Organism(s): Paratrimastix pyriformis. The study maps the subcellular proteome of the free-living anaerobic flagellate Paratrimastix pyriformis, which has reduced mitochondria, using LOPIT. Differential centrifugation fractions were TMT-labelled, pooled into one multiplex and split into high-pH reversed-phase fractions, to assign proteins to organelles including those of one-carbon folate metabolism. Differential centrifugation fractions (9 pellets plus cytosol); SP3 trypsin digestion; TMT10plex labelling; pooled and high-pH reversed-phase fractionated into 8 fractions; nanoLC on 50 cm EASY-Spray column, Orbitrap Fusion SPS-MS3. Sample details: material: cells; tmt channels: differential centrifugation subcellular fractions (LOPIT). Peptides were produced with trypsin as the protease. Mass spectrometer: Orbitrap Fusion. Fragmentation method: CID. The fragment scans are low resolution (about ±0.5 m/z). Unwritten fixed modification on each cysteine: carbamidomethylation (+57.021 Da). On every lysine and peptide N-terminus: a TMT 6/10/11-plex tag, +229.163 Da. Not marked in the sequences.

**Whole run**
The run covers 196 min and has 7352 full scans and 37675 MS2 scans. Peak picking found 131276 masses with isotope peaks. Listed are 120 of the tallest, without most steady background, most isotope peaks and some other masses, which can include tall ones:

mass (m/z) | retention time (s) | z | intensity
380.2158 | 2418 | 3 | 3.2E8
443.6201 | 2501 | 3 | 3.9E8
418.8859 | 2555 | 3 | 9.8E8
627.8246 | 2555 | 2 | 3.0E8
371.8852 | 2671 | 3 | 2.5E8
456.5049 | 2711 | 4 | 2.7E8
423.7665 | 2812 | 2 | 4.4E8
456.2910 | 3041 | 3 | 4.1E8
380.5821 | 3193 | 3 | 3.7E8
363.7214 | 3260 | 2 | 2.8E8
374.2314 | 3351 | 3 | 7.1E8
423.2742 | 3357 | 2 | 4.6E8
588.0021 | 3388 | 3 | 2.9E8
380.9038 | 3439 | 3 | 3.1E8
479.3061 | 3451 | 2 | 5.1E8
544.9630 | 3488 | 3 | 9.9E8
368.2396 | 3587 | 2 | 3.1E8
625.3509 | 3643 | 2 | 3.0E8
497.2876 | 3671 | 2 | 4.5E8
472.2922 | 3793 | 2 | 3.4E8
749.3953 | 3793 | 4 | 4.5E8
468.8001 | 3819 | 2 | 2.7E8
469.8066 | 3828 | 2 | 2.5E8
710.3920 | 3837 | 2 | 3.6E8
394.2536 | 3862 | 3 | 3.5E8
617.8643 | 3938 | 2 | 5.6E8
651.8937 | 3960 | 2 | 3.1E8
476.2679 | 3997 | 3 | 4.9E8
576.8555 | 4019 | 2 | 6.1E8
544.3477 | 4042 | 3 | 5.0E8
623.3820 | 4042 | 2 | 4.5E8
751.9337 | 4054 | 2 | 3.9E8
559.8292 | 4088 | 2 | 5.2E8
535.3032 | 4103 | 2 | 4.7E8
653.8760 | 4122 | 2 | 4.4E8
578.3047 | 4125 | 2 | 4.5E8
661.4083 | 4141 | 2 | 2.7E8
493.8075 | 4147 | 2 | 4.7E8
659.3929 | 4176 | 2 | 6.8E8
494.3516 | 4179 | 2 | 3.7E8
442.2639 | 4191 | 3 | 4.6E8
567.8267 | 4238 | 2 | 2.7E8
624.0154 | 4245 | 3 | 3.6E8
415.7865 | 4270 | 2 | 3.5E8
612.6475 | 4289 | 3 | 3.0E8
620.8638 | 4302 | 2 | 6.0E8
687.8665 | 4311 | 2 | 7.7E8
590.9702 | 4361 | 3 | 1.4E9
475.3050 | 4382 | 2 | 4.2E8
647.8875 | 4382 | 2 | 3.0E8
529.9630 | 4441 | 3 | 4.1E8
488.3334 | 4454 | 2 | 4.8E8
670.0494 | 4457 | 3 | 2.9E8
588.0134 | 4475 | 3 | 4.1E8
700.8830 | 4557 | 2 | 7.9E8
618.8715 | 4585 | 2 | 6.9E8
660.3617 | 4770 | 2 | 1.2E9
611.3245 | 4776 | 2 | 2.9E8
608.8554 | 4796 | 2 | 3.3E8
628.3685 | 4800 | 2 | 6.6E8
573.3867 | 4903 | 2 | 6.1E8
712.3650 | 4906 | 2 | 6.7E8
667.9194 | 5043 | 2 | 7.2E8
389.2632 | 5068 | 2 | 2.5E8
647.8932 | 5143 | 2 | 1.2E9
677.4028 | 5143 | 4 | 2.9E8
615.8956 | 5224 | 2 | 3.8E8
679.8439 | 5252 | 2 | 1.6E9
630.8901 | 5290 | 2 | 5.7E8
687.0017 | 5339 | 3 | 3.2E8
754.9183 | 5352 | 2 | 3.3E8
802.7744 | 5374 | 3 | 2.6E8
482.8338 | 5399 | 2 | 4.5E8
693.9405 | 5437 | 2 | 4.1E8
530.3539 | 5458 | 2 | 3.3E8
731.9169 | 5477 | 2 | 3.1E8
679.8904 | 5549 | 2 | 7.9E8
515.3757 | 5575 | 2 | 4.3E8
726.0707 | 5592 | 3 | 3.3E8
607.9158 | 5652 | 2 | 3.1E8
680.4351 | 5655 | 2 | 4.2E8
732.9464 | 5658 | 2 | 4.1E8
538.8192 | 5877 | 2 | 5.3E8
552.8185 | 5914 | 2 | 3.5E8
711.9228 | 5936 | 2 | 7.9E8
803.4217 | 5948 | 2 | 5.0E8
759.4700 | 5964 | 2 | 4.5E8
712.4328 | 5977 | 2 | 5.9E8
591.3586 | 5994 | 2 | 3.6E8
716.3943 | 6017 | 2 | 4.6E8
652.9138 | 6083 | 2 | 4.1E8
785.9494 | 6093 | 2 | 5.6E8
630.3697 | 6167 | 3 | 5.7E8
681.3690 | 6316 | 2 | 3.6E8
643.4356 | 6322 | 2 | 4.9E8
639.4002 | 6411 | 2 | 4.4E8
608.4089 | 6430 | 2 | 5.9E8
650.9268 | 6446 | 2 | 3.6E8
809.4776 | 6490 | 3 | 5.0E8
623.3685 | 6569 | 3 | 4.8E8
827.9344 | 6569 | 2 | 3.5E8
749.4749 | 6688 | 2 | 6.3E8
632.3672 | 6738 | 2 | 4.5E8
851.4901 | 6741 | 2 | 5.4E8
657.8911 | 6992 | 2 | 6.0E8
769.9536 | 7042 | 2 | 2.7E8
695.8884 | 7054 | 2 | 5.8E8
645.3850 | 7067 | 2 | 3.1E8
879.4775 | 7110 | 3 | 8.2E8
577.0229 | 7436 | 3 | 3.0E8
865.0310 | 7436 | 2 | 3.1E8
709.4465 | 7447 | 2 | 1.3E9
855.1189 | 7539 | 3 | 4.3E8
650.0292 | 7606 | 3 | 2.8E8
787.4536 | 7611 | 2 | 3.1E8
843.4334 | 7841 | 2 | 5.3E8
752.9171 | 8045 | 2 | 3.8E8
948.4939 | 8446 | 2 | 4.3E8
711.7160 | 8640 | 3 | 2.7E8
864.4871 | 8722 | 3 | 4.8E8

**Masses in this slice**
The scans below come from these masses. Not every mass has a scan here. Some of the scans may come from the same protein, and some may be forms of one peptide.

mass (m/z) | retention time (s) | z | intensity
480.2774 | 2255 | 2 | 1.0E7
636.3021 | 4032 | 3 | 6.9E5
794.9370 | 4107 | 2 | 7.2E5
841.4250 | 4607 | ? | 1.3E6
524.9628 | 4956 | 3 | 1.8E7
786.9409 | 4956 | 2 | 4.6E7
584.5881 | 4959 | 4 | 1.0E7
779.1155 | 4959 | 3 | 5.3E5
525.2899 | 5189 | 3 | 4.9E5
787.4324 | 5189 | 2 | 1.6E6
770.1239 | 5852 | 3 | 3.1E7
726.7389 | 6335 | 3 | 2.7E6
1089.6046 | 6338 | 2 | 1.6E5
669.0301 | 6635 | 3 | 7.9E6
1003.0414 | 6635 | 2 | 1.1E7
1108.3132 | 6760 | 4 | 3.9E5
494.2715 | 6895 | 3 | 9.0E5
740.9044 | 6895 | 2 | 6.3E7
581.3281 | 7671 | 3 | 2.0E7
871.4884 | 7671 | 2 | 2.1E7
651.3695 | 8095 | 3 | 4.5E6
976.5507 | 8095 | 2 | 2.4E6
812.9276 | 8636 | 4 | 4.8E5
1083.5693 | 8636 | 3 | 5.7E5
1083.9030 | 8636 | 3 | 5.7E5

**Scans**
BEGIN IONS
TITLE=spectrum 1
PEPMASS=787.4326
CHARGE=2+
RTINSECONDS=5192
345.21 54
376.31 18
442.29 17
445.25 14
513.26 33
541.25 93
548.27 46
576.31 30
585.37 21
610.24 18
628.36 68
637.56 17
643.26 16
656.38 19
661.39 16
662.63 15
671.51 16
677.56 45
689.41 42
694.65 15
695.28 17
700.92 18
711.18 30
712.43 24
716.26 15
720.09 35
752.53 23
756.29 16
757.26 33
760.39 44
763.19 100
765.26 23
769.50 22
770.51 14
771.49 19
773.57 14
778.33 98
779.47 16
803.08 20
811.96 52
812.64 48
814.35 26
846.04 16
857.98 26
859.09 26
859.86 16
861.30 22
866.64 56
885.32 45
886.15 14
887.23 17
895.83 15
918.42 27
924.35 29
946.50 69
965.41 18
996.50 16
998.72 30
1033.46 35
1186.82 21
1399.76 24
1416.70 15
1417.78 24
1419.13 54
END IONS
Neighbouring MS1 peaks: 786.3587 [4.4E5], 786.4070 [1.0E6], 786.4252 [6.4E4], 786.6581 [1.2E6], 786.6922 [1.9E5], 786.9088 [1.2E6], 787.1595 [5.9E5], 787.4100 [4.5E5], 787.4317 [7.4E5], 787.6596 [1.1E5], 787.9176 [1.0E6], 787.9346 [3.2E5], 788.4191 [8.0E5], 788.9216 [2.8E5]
Leading candidate: GTGMLAGQ(+0.98)SPVAVR (98%)
Protein: dihydropyrimidine dehydrogenase (NADP(+)) (PAPYR_7651, A0ABQ8UI72)
Fragment assignments: 778.33 [precursor-H2O^2], 541.25 [y5], 946.50 [b8], 628.36 [y6], 345.21 [y3], 548.27 [a4], 885.32 [y9], 760.39 [b6], 689.41 [b5], 1033.46 [b9], 757.26 [y7], 576.31 [b4], 918.42 [a8], 814.35 [y8], 1399.76 [b13], 661.39 [a5], 445.25 [b3], 886.15 [y9 isotope]

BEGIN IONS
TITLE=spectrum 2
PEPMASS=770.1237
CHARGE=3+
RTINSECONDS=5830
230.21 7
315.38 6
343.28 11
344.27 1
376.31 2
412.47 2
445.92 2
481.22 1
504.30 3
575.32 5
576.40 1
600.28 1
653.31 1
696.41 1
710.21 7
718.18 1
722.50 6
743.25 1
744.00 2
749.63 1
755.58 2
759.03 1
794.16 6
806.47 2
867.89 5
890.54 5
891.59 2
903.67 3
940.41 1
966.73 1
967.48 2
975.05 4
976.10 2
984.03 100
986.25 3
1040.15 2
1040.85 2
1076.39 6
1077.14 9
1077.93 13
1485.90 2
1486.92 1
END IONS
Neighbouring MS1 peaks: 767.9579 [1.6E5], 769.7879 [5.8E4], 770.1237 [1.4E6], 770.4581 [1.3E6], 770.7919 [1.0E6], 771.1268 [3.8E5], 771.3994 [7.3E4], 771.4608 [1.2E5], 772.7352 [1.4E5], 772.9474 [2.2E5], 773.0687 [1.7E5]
Leading candidate: IPQVRPPVSTNPAFAQK (99%)
Protein: dihydropyrimidine dehydrogenase (NADP(+)) (PAPYR_7651, A0ABQ8UI72)
Fragment assignments: 984.03 [y16^2], 343.28 [b1], 710.21 [b11^2], 794.16 [b13^2], 722.50 [y4], 315.38 [a1], 890.54 [y6], 575.32 [y3], 504.30 [y2], 376.31 [y1], 891.59 [y6 isotope], 1485.90 [y12], 1486.92 [y12 isotope], 576.40 [y3 isotope]

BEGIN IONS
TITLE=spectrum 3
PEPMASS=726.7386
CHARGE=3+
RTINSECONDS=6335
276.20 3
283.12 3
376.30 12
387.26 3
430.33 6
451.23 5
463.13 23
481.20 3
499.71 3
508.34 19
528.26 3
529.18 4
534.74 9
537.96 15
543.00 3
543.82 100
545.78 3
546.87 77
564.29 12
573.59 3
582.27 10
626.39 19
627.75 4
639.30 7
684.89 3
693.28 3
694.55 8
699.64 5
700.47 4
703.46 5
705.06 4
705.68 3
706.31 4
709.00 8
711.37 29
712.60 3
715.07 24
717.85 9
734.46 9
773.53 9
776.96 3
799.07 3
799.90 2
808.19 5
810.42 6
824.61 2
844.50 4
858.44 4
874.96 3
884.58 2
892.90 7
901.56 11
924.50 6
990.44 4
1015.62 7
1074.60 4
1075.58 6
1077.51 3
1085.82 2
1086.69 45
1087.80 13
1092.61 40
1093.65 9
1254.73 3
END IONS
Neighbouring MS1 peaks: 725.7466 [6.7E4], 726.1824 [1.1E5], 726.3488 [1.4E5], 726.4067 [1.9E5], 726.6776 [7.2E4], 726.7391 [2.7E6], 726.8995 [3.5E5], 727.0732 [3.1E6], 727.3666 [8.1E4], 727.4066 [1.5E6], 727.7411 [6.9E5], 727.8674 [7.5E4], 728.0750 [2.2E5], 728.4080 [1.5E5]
Leading candidate: SLPVFQNAPANVM(+15.99)TSK (99%)
Protein: dihydropyrimidine dehydrogenase (NADP(+)) (PAPYR_7651, A0ABQ8UI72)
Fragment assignments: 543.82 [b8^2], 546.87 [y8^2], 1086.69 [b8], 1092.61 [y8], 711.37 [y4], 463.13 [y2 or y6^2], 626.39 [b4], 508.34 [b7^2], 537.96 [y8-H2O^2], 1087.80 [b8 isotope], 376.30 [y1], 564.29 [y3], 901.56 [b6], 582.27 [y9^2], 734.46 [b12^2], 534.74 [b8-H2O^2], 773.53 [b5], 1093.65 [y8 isotope], 694.55 [y11-H2O^2], 1015.62 [b7], 639.30 [y10^2], 1075.58 [y8-NH3], 430.33 [b2], 924.50 [y6], 810.42 [y5], 703.46 [y11^2], 858.44 [b14^2], 1074.60 [y8-H2O], 776.96 [y12^2], 1254.73 [b10], 684.89 [b11^2], 874.96 [y14^2], 884.58 [b6-NH3]

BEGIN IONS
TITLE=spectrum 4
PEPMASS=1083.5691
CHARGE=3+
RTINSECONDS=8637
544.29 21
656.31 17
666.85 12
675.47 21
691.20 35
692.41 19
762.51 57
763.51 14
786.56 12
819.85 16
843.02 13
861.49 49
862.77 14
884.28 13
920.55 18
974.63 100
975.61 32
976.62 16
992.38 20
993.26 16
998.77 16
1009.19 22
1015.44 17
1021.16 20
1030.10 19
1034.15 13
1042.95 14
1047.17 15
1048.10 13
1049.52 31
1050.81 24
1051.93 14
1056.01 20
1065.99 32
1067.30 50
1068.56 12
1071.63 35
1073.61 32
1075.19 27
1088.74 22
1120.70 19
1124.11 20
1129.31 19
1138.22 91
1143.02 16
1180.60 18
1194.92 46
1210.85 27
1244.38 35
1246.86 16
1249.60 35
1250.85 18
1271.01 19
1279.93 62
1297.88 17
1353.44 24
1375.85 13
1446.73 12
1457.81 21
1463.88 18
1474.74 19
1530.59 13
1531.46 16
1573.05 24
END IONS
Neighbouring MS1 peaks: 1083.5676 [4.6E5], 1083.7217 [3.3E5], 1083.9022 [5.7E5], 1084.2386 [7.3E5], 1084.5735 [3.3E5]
Leading candidate: QQGLYTEAETLTLNCSHVIVAFGAQLR (99%)
Protein: dihydropyrimidine dehydrogenase (NADP(+)) (PAPYR_7651, A0ABQ8UI72)
Fragment assignments: 974.63 [y9], 1138.22 [b18^2], 1279.93 [b21^2], 762.51 [y7], 861.49 [y8], 1194.92 [b19^2], 1249.60 [b9], 691.20 [y6], 1244.38 [b20^2], 975.61 [y9 isotope], 1073.61 [y10], 1049.52 [b7], 1088.74 [b17^2], 1457.81 [y13], 544.29 [y5], 1120.70 [b8], 1463.88 [b11], 920.55 [b6], 656.31 [b4], 763.51 [y7 isotope], 843.02 [y15^2], 786.56 [y14^2], 1446.73 [b11-NH3 or y26^2]

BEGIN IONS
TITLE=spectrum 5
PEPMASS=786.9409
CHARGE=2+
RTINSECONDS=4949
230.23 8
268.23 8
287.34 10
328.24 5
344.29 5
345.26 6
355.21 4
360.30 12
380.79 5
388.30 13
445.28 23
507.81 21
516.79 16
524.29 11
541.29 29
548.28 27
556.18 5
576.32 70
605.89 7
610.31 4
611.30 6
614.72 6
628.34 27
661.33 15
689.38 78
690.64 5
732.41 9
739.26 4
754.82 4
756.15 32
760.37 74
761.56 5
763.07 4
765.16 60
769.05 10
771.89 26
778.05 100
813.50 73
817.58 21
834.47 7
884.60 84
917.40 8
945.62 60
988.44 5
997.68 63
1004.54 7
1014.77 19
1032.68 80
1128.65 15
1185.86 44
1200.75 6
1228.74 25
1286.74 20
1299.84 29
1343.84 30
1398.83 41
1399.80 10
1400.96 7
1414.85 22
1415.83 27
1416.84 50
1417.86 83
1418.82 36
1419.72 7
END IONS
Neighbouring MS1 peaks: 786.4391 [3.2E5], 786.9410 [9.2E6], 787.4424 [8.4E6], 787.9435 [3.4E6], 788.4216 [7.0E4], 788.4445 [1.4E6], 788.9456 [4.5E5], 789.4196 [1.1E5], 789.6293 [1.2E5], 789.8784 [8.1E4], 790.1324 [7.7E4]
Compared with scan 1, this peptide measures about 0.98 Da lighter. Shared peaks include scan 1's b3, b4, b5, b6, y3, y5 and y6.
Leading candidate: GTGMLAGQSPVAVR (99%)
Protein: dihydropyrimidine dehydrogenase (NADP(+)) (PAPYR_7651, A0ABQ8UI72)
Fragment assignments: 778.05 [precursor-H2O^2], 884.60 [y9], 1032.68 [b9], 689.38 [b5], 760.37 [b6], 813.50 [y8], 576.32 [b4], 997.68 [y10], 945.62 [b8], 1185.86 [y12], 1398.83 [b13], 756.15 [y7], 541.29 [y5], 1299.84 [b12], 628.34 [y6], 548.28 [a4], 1228.74 [b11], 445.28 [b3], 817.58 [b7], 1286.74 [y13], 1014.77 [b9-H2O], 661.33 [a5], 1128.65 [y11], 388.30 [b2], 360.30 [a2], 524.29 [y5-NH3], 287.34 [b1], 1399.80 [b13 isotope], 732.41 [a6], 1004.54 [a9], 611.30 [y6-NH3], 345.26 [y3], 1200.75 [a11], 328.24 [y3-NH3], 761.56 [b6 isotope], 610.31 [y6-H2O]

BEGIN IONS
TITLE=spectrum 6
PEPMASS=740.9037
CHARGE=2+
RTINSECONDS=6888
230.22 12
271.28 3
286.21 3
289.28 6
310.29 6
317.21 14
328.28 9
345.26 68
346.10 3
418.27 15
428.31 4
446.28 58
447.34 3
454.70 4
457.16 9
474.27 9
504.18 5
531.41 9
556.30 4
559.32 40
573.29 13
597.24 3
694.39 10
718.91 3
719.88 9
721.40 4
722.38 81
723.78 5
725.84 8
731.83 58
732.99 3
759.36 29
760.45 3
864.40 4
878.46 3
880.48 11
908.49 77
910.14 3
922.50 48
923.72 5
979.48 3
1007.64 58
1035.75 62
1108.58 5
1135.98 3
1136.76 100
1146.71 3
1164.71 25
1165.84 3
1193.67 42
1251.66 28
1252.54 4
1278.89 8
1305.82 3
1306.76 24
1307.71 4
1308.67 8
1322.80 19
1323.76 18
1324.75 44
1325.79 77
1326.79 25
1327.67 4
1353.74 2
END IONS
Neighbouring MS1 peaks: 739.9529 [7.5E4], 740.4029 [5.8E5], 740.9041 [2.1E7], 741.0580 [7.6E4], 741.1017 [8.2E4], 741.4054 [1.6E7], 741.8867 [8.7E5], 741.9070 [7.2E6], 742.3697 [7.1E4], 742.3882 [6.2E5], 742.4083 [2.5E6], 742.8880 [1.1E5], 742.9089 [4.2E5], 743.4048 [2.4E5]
Leading candidate: SELYWVEGIR (99%)
Protein: dihydropyrimidine dehydrogenase (NADP(+)) (PAPYR_7651, A0ABQ8UI72)
Fragment assignments: 1136.76 [b7], 722.38 [b4], 908.49 [b5], 345.26 [y3], 1035.75 [y8], 1007.64 [b6], 731.83 [precursor-H2O^2], 446.28 [b2], 922.50 [y7], 1193.67 [b8], 559.32 [b3], 759.36 [y6], 1164.71 [y9], 1306.76 [b9], 418.27 [a2], 317.21 [b1], 573.29 [y5], 880.48 [a5], 694.39 [a4], 474.27 [y4], 531.41 [a3], 328.28 [y3-NH3], 289.28 [a1], 1108.58 [a7], 428.31 [b2-H2O], 1307.71 [b9 isotope], 556.30 [y5-NH3], 1146.71 [y9-H2O], 760.45 [y6 isotope], 979.48 [a6], 1165.84 [y9 isotope], 447.34 [b2 isotope], 271.28 [y2-NH3]

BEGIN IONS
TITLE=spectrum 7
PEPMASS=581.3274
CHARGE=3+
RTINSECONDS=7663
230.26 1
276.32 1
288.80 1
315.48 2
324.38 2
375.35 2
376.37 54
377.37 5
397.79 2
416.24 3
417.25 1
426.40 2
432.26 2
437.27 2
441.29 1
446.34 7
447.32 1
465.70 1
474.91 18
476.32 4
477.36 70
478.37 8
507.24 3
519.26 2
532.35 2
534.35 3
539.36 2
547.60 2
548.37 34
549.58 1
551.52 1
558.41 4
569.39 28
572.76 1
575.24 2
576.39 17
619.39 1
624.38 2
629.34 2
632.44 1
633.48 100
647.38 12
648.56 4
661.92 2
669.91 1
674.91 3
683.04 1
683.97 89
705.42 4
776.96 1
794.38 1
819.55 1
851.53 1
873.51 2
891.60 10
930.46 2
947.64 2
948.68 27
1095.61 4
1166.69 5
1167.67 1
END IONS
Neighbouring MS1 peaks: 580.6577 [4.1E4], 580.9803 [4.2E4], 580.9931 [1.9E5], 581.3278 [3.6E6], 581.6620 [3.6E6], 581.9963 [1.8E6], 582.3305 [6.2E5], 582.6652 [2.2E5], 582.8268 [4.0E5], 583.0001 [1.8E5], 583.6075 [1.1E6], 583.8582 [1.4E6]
Leading candidate: AFAEGWGFAVTK (99%)
Protein: dihydropyrimidine dehydrogenase (NADP(+)) (PAPYR_7651, A0ABQ8UI72)
Fragment assignments: 633.48 [b10^2], 683.97 [b11^2], 477.36 [y2], 376.37 [y1], 948.68 [b7], 474.91 [b7^2], 576.39 [y3], 647.38 [y4], 891.60 [b6], 478.37 [y2 isotope], 446.34 [b6^2], 377.37 [y1 isotope], 1166.69 [b9], 705.42 [b5], 558.41 [y3-H2O], 1095.61 [b8], 674.91 [b11-H2O^2], 629.34 [y4-H2O], 397.79 [y5^2], 1167.67 [b9 isotope]

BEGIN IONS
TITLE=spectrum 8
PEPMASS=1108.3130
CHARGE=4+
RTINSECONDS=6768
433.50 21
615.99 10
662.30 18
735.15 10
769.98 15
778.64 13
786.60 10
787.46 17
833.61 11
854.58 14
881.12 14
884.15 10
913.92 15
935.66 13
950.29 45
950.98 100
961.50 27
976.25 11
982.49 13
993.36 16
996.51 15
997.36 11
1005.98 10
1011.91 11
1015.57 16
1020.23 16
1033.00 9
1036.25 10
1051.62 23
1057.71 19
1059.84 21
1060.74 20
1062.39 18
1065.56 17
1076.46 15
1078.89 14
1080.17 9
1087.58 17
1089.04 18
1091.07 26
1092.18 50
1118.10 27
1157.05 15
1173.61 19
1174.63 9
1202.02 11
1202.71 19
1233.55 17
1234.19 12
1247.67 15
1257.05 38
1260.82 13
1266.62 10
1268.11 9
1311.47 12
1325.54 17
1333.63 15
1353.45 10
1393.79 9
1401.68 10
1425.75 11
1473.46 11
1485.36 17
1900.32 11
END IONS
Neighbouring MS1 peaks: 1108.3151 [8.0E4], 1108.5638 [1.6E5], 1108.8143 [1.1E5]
Leading candidate: GRLPVNNQTMQSTQDPM(+15.99)IFAGGDLAGSHSIVEAVNDGK at M+1 (75%); else GRLPVNNQTM(+15.99)QSTQDPMIFAGGDLAGSHSIVEAVNDGK at M+1 (5%)
These differ only in where the modification sits.
Protein: dihydropyrimidine dehydrogenase (NADP(+)) (PAPYR_7651, A0ABQ8UI72)
Fragment assignments under the best match: 950.98 [b15^2], 961.50 [y7], 1202.71 [b19^2], 1173.61 [y9], 662.30 [y4], 1157.05 [b31^3], 1260.82 [y10], 778.64 [b12^2], 1473.46 [b26^2], 735.15 [b11^2], 1266.62 [b21^2], 1174.63 [y9 isotope]

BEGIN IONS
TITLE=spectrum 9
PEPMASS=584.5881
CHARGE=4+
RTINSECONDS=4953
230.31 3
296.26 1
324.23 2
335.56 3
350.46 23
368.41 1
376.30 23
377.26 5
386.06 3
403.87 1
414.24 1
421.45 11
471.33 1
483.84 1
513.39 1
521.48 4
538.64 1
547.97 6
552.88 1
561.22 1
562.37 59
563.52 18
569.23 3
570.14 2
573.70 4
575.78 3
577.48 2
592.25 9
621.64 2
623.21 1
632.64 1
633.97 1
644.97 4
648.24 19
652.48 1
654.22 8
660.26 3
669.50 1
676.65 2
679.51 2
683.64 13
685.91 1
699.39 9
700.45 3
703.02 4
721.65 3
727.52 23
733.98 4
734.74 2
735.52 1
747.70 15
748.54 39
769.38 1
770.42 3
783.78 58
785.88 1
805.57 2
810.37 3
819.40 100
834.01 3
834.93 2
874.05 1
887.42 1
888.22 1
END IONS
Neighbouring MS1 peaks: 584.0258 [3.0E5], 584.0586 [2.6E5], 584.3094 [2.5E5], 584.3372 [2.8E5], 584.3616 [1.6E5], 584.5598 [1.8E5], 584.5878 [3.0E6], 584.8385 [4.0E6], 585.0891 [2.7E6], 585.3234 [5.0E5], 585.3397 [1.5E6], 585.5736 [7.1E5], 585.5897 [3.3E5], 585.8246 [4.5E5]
Leading candidate: AIVRPTVQAEAEAAHWK (99%)
Protein: dihydropyrimidine dehydrogenase (NADP(+)) (PAPYR_7651, A0ABQ8UI72)
Fragment assignments: 819.40 [b14^2], 562.37 [y2], 783.78 [b13^2], 350.46 [y3^2], 376.30 [y1], 648.24 [b10^2], 563.52 [y2 isotope], 747.70 [b12^2], 683.64 [b11^2], 421.45 [y5^2], 592.25 [b15^3], 699.39 [y3], 654.22 [b16^3], 547.97 [b8^2], 377.26 [y1 isotope], 521.48 [y7^2], 834.01 [y13^2], 700.45 [y3 isotope], 770.42 [y4], 621.64 [y9^2]

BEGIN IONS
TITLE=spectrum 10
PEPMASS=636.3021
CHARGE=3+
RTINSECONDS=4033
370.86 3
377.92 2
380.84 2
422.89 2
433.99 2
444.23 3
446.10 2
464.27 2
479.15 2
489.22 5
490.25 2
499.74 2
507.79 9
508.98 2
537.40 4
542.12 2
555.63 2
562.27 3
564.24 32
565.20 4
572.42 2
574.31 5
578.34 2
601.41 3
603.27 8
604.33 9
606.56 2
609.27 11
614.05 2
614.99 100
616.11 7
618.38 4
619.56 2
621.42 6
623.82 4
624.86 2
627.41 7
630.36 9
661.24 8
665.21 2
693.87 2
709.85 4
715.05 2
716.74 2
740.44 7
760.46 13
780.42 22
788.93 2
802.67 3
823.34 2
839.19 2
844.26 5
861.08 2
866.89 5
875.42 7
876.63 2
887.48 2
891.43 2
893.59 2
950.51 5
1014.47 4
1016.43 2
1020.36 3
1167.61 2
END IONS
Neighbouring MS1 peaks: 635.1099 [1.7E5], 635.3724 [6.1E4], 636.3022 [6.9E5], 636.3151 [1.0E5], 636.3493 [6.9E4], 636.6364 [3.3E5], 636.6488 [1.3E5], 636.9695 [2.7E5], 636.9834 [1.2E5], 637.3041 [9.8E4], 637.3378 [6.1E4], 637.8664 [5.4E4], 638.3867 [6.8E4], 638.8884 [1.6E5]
Leading candidate: CTAVVMEM(+15.99)HNWQR (99%)
Protein: dihydropyrimidine dehydrogenase (NADP(+)) (PAPYR_7651, A0ABQ8UI72)
Fragment assignments: 614.99 [y9-H2O^2], 760.46 [b5], 630.36 [precursor-H2O^3], 603.27 [y4], 661.24 [b4], 740.44 [y5], 866.89 [b12^2], 574.31 [y8^2], 489.22 [y3], 709.85 [b10^2], 623.82 [y9^2], 562.27 [b3], 444.23 [y6^2], 1020.36 [b7], 887.48 [y6], 891.43 [b6], 1016.43 [y7], 490.25 [y3 isotope]

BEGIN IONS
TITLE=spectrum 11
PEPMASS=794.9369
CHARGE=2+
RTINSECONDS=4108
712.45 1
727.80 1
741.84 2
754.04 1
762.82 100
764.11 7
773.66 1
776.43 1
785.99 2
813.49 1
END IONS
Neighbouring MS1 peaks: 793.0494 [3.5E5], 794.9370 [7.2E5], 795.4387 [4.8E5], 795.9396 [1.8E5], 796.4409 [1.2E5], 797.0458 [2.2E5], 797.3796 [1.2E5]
Leading candidate: GTGM(+15.99)LAGQSPVAVR (60%)
Protein: dihydropyrimidine dehydrogenase (NADP(+)) (PAPYR_7651, A0ABQ8UI72), if the peptide is right
Fragment assignments: 785.99 [precursor-H2O^2]

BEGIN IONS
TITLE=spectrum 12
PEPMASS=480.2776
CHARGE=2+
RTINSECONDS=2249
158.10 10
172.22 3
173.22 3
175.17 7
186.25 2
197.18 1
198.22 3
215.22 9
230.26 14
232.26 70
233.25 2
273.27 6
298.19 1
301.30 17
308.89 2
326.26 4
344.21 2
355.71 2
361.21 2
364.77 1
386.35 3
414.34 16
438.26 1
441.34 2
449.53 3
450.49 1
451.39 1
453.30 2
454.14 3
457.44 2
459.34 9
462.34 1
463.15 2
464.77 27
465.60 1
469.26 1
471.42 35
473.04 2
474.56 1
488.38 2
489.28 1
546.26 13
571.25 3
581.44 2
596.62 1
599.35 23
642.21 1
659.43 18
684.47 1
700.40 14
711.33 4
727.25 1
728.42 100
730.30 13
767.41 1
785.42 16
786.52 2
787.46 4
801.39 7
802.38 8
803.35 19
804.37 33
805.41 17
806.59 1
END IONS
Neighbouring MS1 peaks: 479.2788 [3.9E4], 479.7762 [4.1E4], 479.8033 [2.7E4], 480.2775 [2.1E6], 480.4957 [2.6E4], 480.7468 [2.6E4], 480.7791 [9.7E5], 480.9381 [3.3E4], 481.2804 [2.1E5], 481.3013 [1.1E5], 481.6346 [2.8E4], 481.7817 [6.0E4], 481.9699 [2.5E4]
Leading candidate: ALGQEGR (90%)
Protein: dihydropyrimidine dehydrogenase (NADP(+)) (PAPYR_7651, A0ABQ8UI72)
Fragment assignments: 728.42 [b5], 232.26 [y2], 599.35 [b4], 659.43 [y6], 301.30 [b1], 785.42 [b6], 414.34 [b2], 546.26 [y5], 158.10 [y1-NH3], 215.22 [y2-NH3], 175.17 [y1], 273.27 [a1], 711.33 [b5-NH3], 386.35 [a2], 786.52 [b6 isotope], 453.30 [b3-H2O]

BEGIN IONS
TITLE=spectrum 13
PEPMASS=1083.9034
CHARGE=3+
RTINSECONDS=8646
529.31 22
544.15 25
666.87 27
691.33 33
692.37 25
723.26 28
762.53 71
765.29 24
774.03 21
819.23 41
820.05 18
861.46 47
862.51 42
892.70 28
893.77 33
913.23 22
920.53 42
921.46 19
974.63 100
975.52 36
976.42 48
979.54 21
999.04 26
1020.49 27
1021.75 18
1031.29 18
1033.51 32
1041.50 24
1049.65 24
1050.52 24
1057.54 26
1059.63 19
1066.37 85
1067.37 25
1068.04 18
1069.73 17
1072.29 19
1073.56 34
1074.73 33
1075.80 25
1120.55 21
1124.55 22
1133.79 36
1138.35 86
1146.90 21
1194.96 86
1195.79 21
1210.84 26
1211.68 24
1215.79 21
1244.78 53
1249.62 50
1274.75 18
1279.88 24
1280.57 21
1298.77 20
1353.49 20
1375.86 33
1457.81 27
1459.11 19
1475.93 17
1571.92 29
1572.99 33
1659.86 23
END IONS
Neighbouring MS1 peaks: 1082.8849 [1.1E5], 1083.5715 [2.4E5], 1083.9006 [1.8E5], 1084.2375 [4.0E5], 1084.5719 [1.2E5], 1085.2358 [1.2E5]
Leading candidate: QQGLYTEAETLTLNCSHVIVAFGAQLR at M+1 (90%); else QQGLYTEAETLTLN(+0.98)CSHVIVAFGAQLR (5%)
A deamidated peptide is hard to tell from a heavier isotope of the unmodified one.
Protein: dihydropyrimidine dehydrogenase (NADP(+)) (PAPYR_7651, A0ABQ8UI72)
Fragment assignments under the best match: 974.63 [y9], 1194.96 [b19^2], 1138.35 [b18^2], 762.53 [y7], 1249.62 [b9], 976.42 [b15^2], 861.46 [y8], 920.53 [b6], 819.23 [b5], 975.52 [y9 isotope], 1073.56 [y10], 893.77 [y16^2], 691.33 [y6], 1572.99 [y14 isotope], 1571.92 [y14], 1020.49 [b16^2], 1457.81 [y13], 1210.84 [y11], 544.15 [y5], 1211.68 [y11 isotope], 1049.65 [b7], 1279.88 [b21^2], 1659.86 [b13-H2O], 1120.55 [b8], 1215.79 [y22^2], 1353.49 [b22^2 or y24^2], 921.46 [b6 isotope], 820.05 [b5 isotope]

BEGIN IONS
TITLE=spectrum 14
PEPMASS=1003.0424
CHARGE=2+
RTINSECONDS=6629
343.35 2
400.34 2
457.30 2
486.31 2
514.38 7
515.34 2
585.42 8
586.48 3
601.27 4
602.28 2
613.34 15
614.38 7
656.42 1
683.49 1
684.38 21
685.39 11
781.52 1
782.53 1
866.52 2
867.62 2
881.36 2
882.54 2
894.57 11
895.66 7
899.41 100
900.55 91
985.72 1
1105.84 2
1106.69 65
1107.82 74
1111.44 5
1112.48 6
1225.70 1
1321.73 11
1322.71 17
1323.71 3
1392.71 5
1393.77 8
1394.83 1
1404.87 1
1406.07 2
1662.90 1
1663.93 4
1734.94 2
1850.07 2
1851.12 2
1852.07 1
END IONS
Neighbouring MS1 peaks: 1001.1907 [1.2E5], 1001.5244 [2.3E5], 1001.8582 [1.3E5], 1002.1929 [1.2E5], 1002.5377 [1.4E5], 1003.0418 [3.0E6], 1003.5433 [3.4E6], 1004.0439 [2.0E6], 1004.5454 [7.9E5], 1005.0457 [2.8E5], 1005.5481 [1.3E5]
Leading candidate: LGGGVAPLPDPSNPTMPR (99%)
Protein: dihydropyrimidine dehydrogenase (NADP(+)) (PAPYR_7651, A0ABQ8UI72)
Fragment assignments: 899.41 [y8], 1106.69 [b10], 684.38 [b6], 613.34 [b5], 894.57 [b8], 685.39 [b6 isotope], 1321.73 [y12], 585.42 [a5], 514.38 [b4], 895.66 [b8 isotope], 614.38 [b5 isotope], 1392.71 [y13], 1111.44 [y10], 601.27 [y5], 882.54 [y8-NH3], 343.35 [b1], 866.52 [a8], 515.34 [b4 isotope], 457.30 [b3], 602.28 [y5 isotope], 1404.87 [b13], 781.52 [b7]

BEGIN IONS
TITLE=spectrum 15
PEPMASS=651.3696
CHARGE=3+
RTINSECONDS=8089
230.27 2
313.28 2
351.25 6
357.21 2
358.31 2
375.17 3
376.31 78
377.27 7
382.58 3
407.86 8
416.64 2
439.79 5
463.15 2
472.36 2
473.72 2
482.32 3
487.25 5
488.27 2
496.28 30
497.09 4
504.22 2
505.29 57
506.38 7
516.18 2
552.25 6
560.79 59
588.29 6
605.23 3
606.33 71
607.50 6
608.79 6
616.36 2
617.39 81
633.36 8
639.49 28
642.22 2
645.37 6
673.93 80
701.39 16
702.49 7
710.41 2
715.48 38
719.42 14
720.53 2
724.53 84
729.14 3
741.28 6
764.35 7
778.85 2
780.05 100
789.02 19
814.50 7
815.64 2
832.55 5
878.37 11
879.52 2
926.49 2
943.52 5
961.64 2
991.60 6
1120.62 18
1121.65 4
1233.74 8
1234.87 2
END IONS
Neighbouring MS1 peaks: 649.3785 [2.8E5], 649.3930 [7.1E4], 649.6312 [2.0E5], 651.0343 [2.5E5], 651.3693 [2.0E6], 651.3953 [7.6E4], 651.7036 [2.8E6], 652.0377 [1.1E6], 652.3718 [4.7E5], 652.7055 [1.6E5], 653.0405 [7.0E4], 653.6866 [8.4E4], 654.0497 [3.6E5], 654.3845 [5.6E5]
Leading candidate: QAGFMNIELLTEK (99%)
Protein: dihydropyrimidine dehydrogenase (NADP(+)) (PAPYR_7651, A0ABQ8UI72)
Fragment assignments: 780.05 [b12-H2O^2], 724.53 [b11^2], 617.39 [b9^2], 673.93 [b10^2], 376.31 [y1], 606.33 [y3], 560.79 [b8^2], 505.29 [y2], 715.48 [b11-H2O^2], 496.28 [b7^2], 789.02 [b12^2 or y12-H2O^2], 1120.62 [b8], 701.39 [y4-H2O], 719.42 [y4], 878.37 [b6], 1233.74 [b9], 633.36 [b4], 377.27 [y1 isotope], 814.50 [y5-H2O], 764.35 [b5], 506.38 [y2 isotope], 607.50 [y3 isotope], 588.29 [y3-H2O], 991.60 [b7], 943.52 [y6-H2O], 832.55 [y5], 439.79 [b6^2], 1121.65 [b8 isotope], 1234.87 [b9 isotope], 961.64 [y6], 879.52 [b6 isotope], 815.64 [y5-H2O isotope], 720.53 [y4 isotope]

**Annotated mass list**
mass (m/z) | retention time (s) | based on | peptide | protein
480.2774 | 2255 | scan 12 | ALGQEGR | dihydropyrimidine dehydrogenase (NADP(+)) (A0ABQ8UI72)
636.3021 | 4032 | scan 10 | CTAVVMEM(+15.99)HNWQR | dihydropyrimidine dehydrogenase (NADP(+)) (A0ABQ8UI72)
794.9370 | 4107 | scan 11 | GTGM(+15.99)LAGQSPVAVR (uncertain) | dihydropyrimidine dehydrogenase (NADP(+)) (A0ABQ8UI72), if the peptide is right
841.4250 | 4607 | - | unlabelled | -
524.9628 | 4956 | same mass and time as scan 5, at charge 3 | GTGMLAGQSPVAVR | dihydropyrimidine dehydrogenase (NADP(+)) (A0ABQ8UI72)
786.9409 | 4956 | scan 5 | GTGMLAGQSPVAVR | dihydropyrimidine dehydrogenase (NADP(+)) (A0ABQ8UI72)
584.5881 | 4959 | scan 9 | AIVRPTVQAEAEAAHWK | dihydropyrimidine dehydrogenase (NADP(+)) (A0ABQ8UI72)
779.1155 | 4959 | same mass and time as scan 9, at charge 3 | AIVRPTVQAEAEAAHWK | dihydropyrimidine dehydrogenase (NADP(+)) (A0ABQ8UI72)
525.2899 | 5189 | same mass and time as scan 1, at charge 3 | GTGMLAGQ(+0.98)SPVAVR | dihydropyrimidine dehydrogenase (NADP(+)) (A0ABQ8UI72)
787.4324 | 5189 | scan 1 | GTGMLAGQ(+0.98)SPVAVR | dihydropyrimidine dehydrogenase (NADP(+)) (A0ABQ8UI72)
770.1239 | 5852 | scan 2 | IPQVRPPVSTNPAFAQK | dihydropyrimidine dehydrogenase (NADP(+)) (A0ABQ8UI72)
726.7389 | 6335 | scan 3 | SLPVFQNAPANVM(+15.99)TSK | dihydropyrimidine dehydrogenase (NADP(+)) (A0ABQ8UI72)
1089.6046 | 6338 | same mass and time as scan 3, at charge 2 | SLPVFQNAPANVM(+15.99)TSK | dihydropyrimidine dehydrogenase (NADP(+)) (A0ABQ8UI72)
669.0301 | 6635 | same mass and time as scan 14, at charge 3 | LGGGVAPLPDPSNPTMPR | dihydropyrimidine dehydrogenase (NADP(+)) (A0ABQ8UI72)
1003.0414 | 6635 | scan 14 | LGGGVAPLPDPSNPTMPR | dihydropyrimidine dehydrogenase (NADP(+)) (A0ABQ8UI72)
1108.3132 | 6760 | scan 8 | GRLPVNNQTMQSTQDPM(+15.99)IFAGGDLAGSHSIVEAVNDGK at M+1 (site uncertain) | dihydropyrimidine dehydrogenase (NADP(+)) (A0ABQ8UI72)
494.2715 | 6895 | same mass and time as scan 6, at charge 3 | SELYWVEGIR | dihydropyrimidine dehydrogenase (NADP(+)) (A0ABQ8UI72)
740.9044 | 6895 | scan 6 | SELYWVEGIR | dihydropyrimidine dehydrogenase (NADP(+)) (A0ABQ8UI72)
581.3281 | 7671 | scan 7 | AFAEGWGFAVTK | dihydropyrimidine dehydrogenase (NADP(+)) (A0ABQ8UI72)
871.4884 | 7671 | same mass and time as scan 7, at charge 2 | AFAEGWGFAVTK | dihydropyrimidine dehydrogenase (NADP(+)) (A0ABQ8UI72)
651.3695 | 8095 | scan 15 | QAGFMNIELLTEK | dihydropyrimidine dehydrogenase (NADP(+)) (A0ABQ8UI72)
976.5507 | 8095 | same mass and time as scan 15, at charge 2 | QAGFMNIELLTEK | dihydropyrimidine dehydrogenase (NADP(+)) (A0ABQ8UI72)
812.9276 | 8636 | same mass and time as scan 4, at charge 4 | QQGLYTEAETLTLNCSHVIVAFGAQLR | dihydropyrimidine dehydrogenase (NADP(+)) (A0ABQ8UI72)
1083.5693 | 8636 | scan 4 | QQGLYTEAETLTLNCSHVIVAFGAQLR | dihydropyrimidine dehydrogenase (NADP(+)) (A0ABQ8UI72)
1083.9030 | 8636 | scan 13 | QQGLYTEAETLTLNCSHVIVAFGAQLR at M+1 | dihydropyrimidine dehydrogenase (NADP(+)) (A0ABQ8UI72)

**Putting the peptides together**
- Scans 1, 2, 3, 4, 5, 6, 7, 8, 9, 10, 12, 13, 14 and 15: 12 peptides of dihydropyrimidine dehydrogenase (NADP(+)) (PAPYR_7651, A0ABQ8UI72). These scans cover residues 29-45, 166-182, 253-259, 283-298, 390-429, 442-479, 492-509, 549-560, 589-611 and 663-676 of its 1017 residues. Scan 11 may belong here too.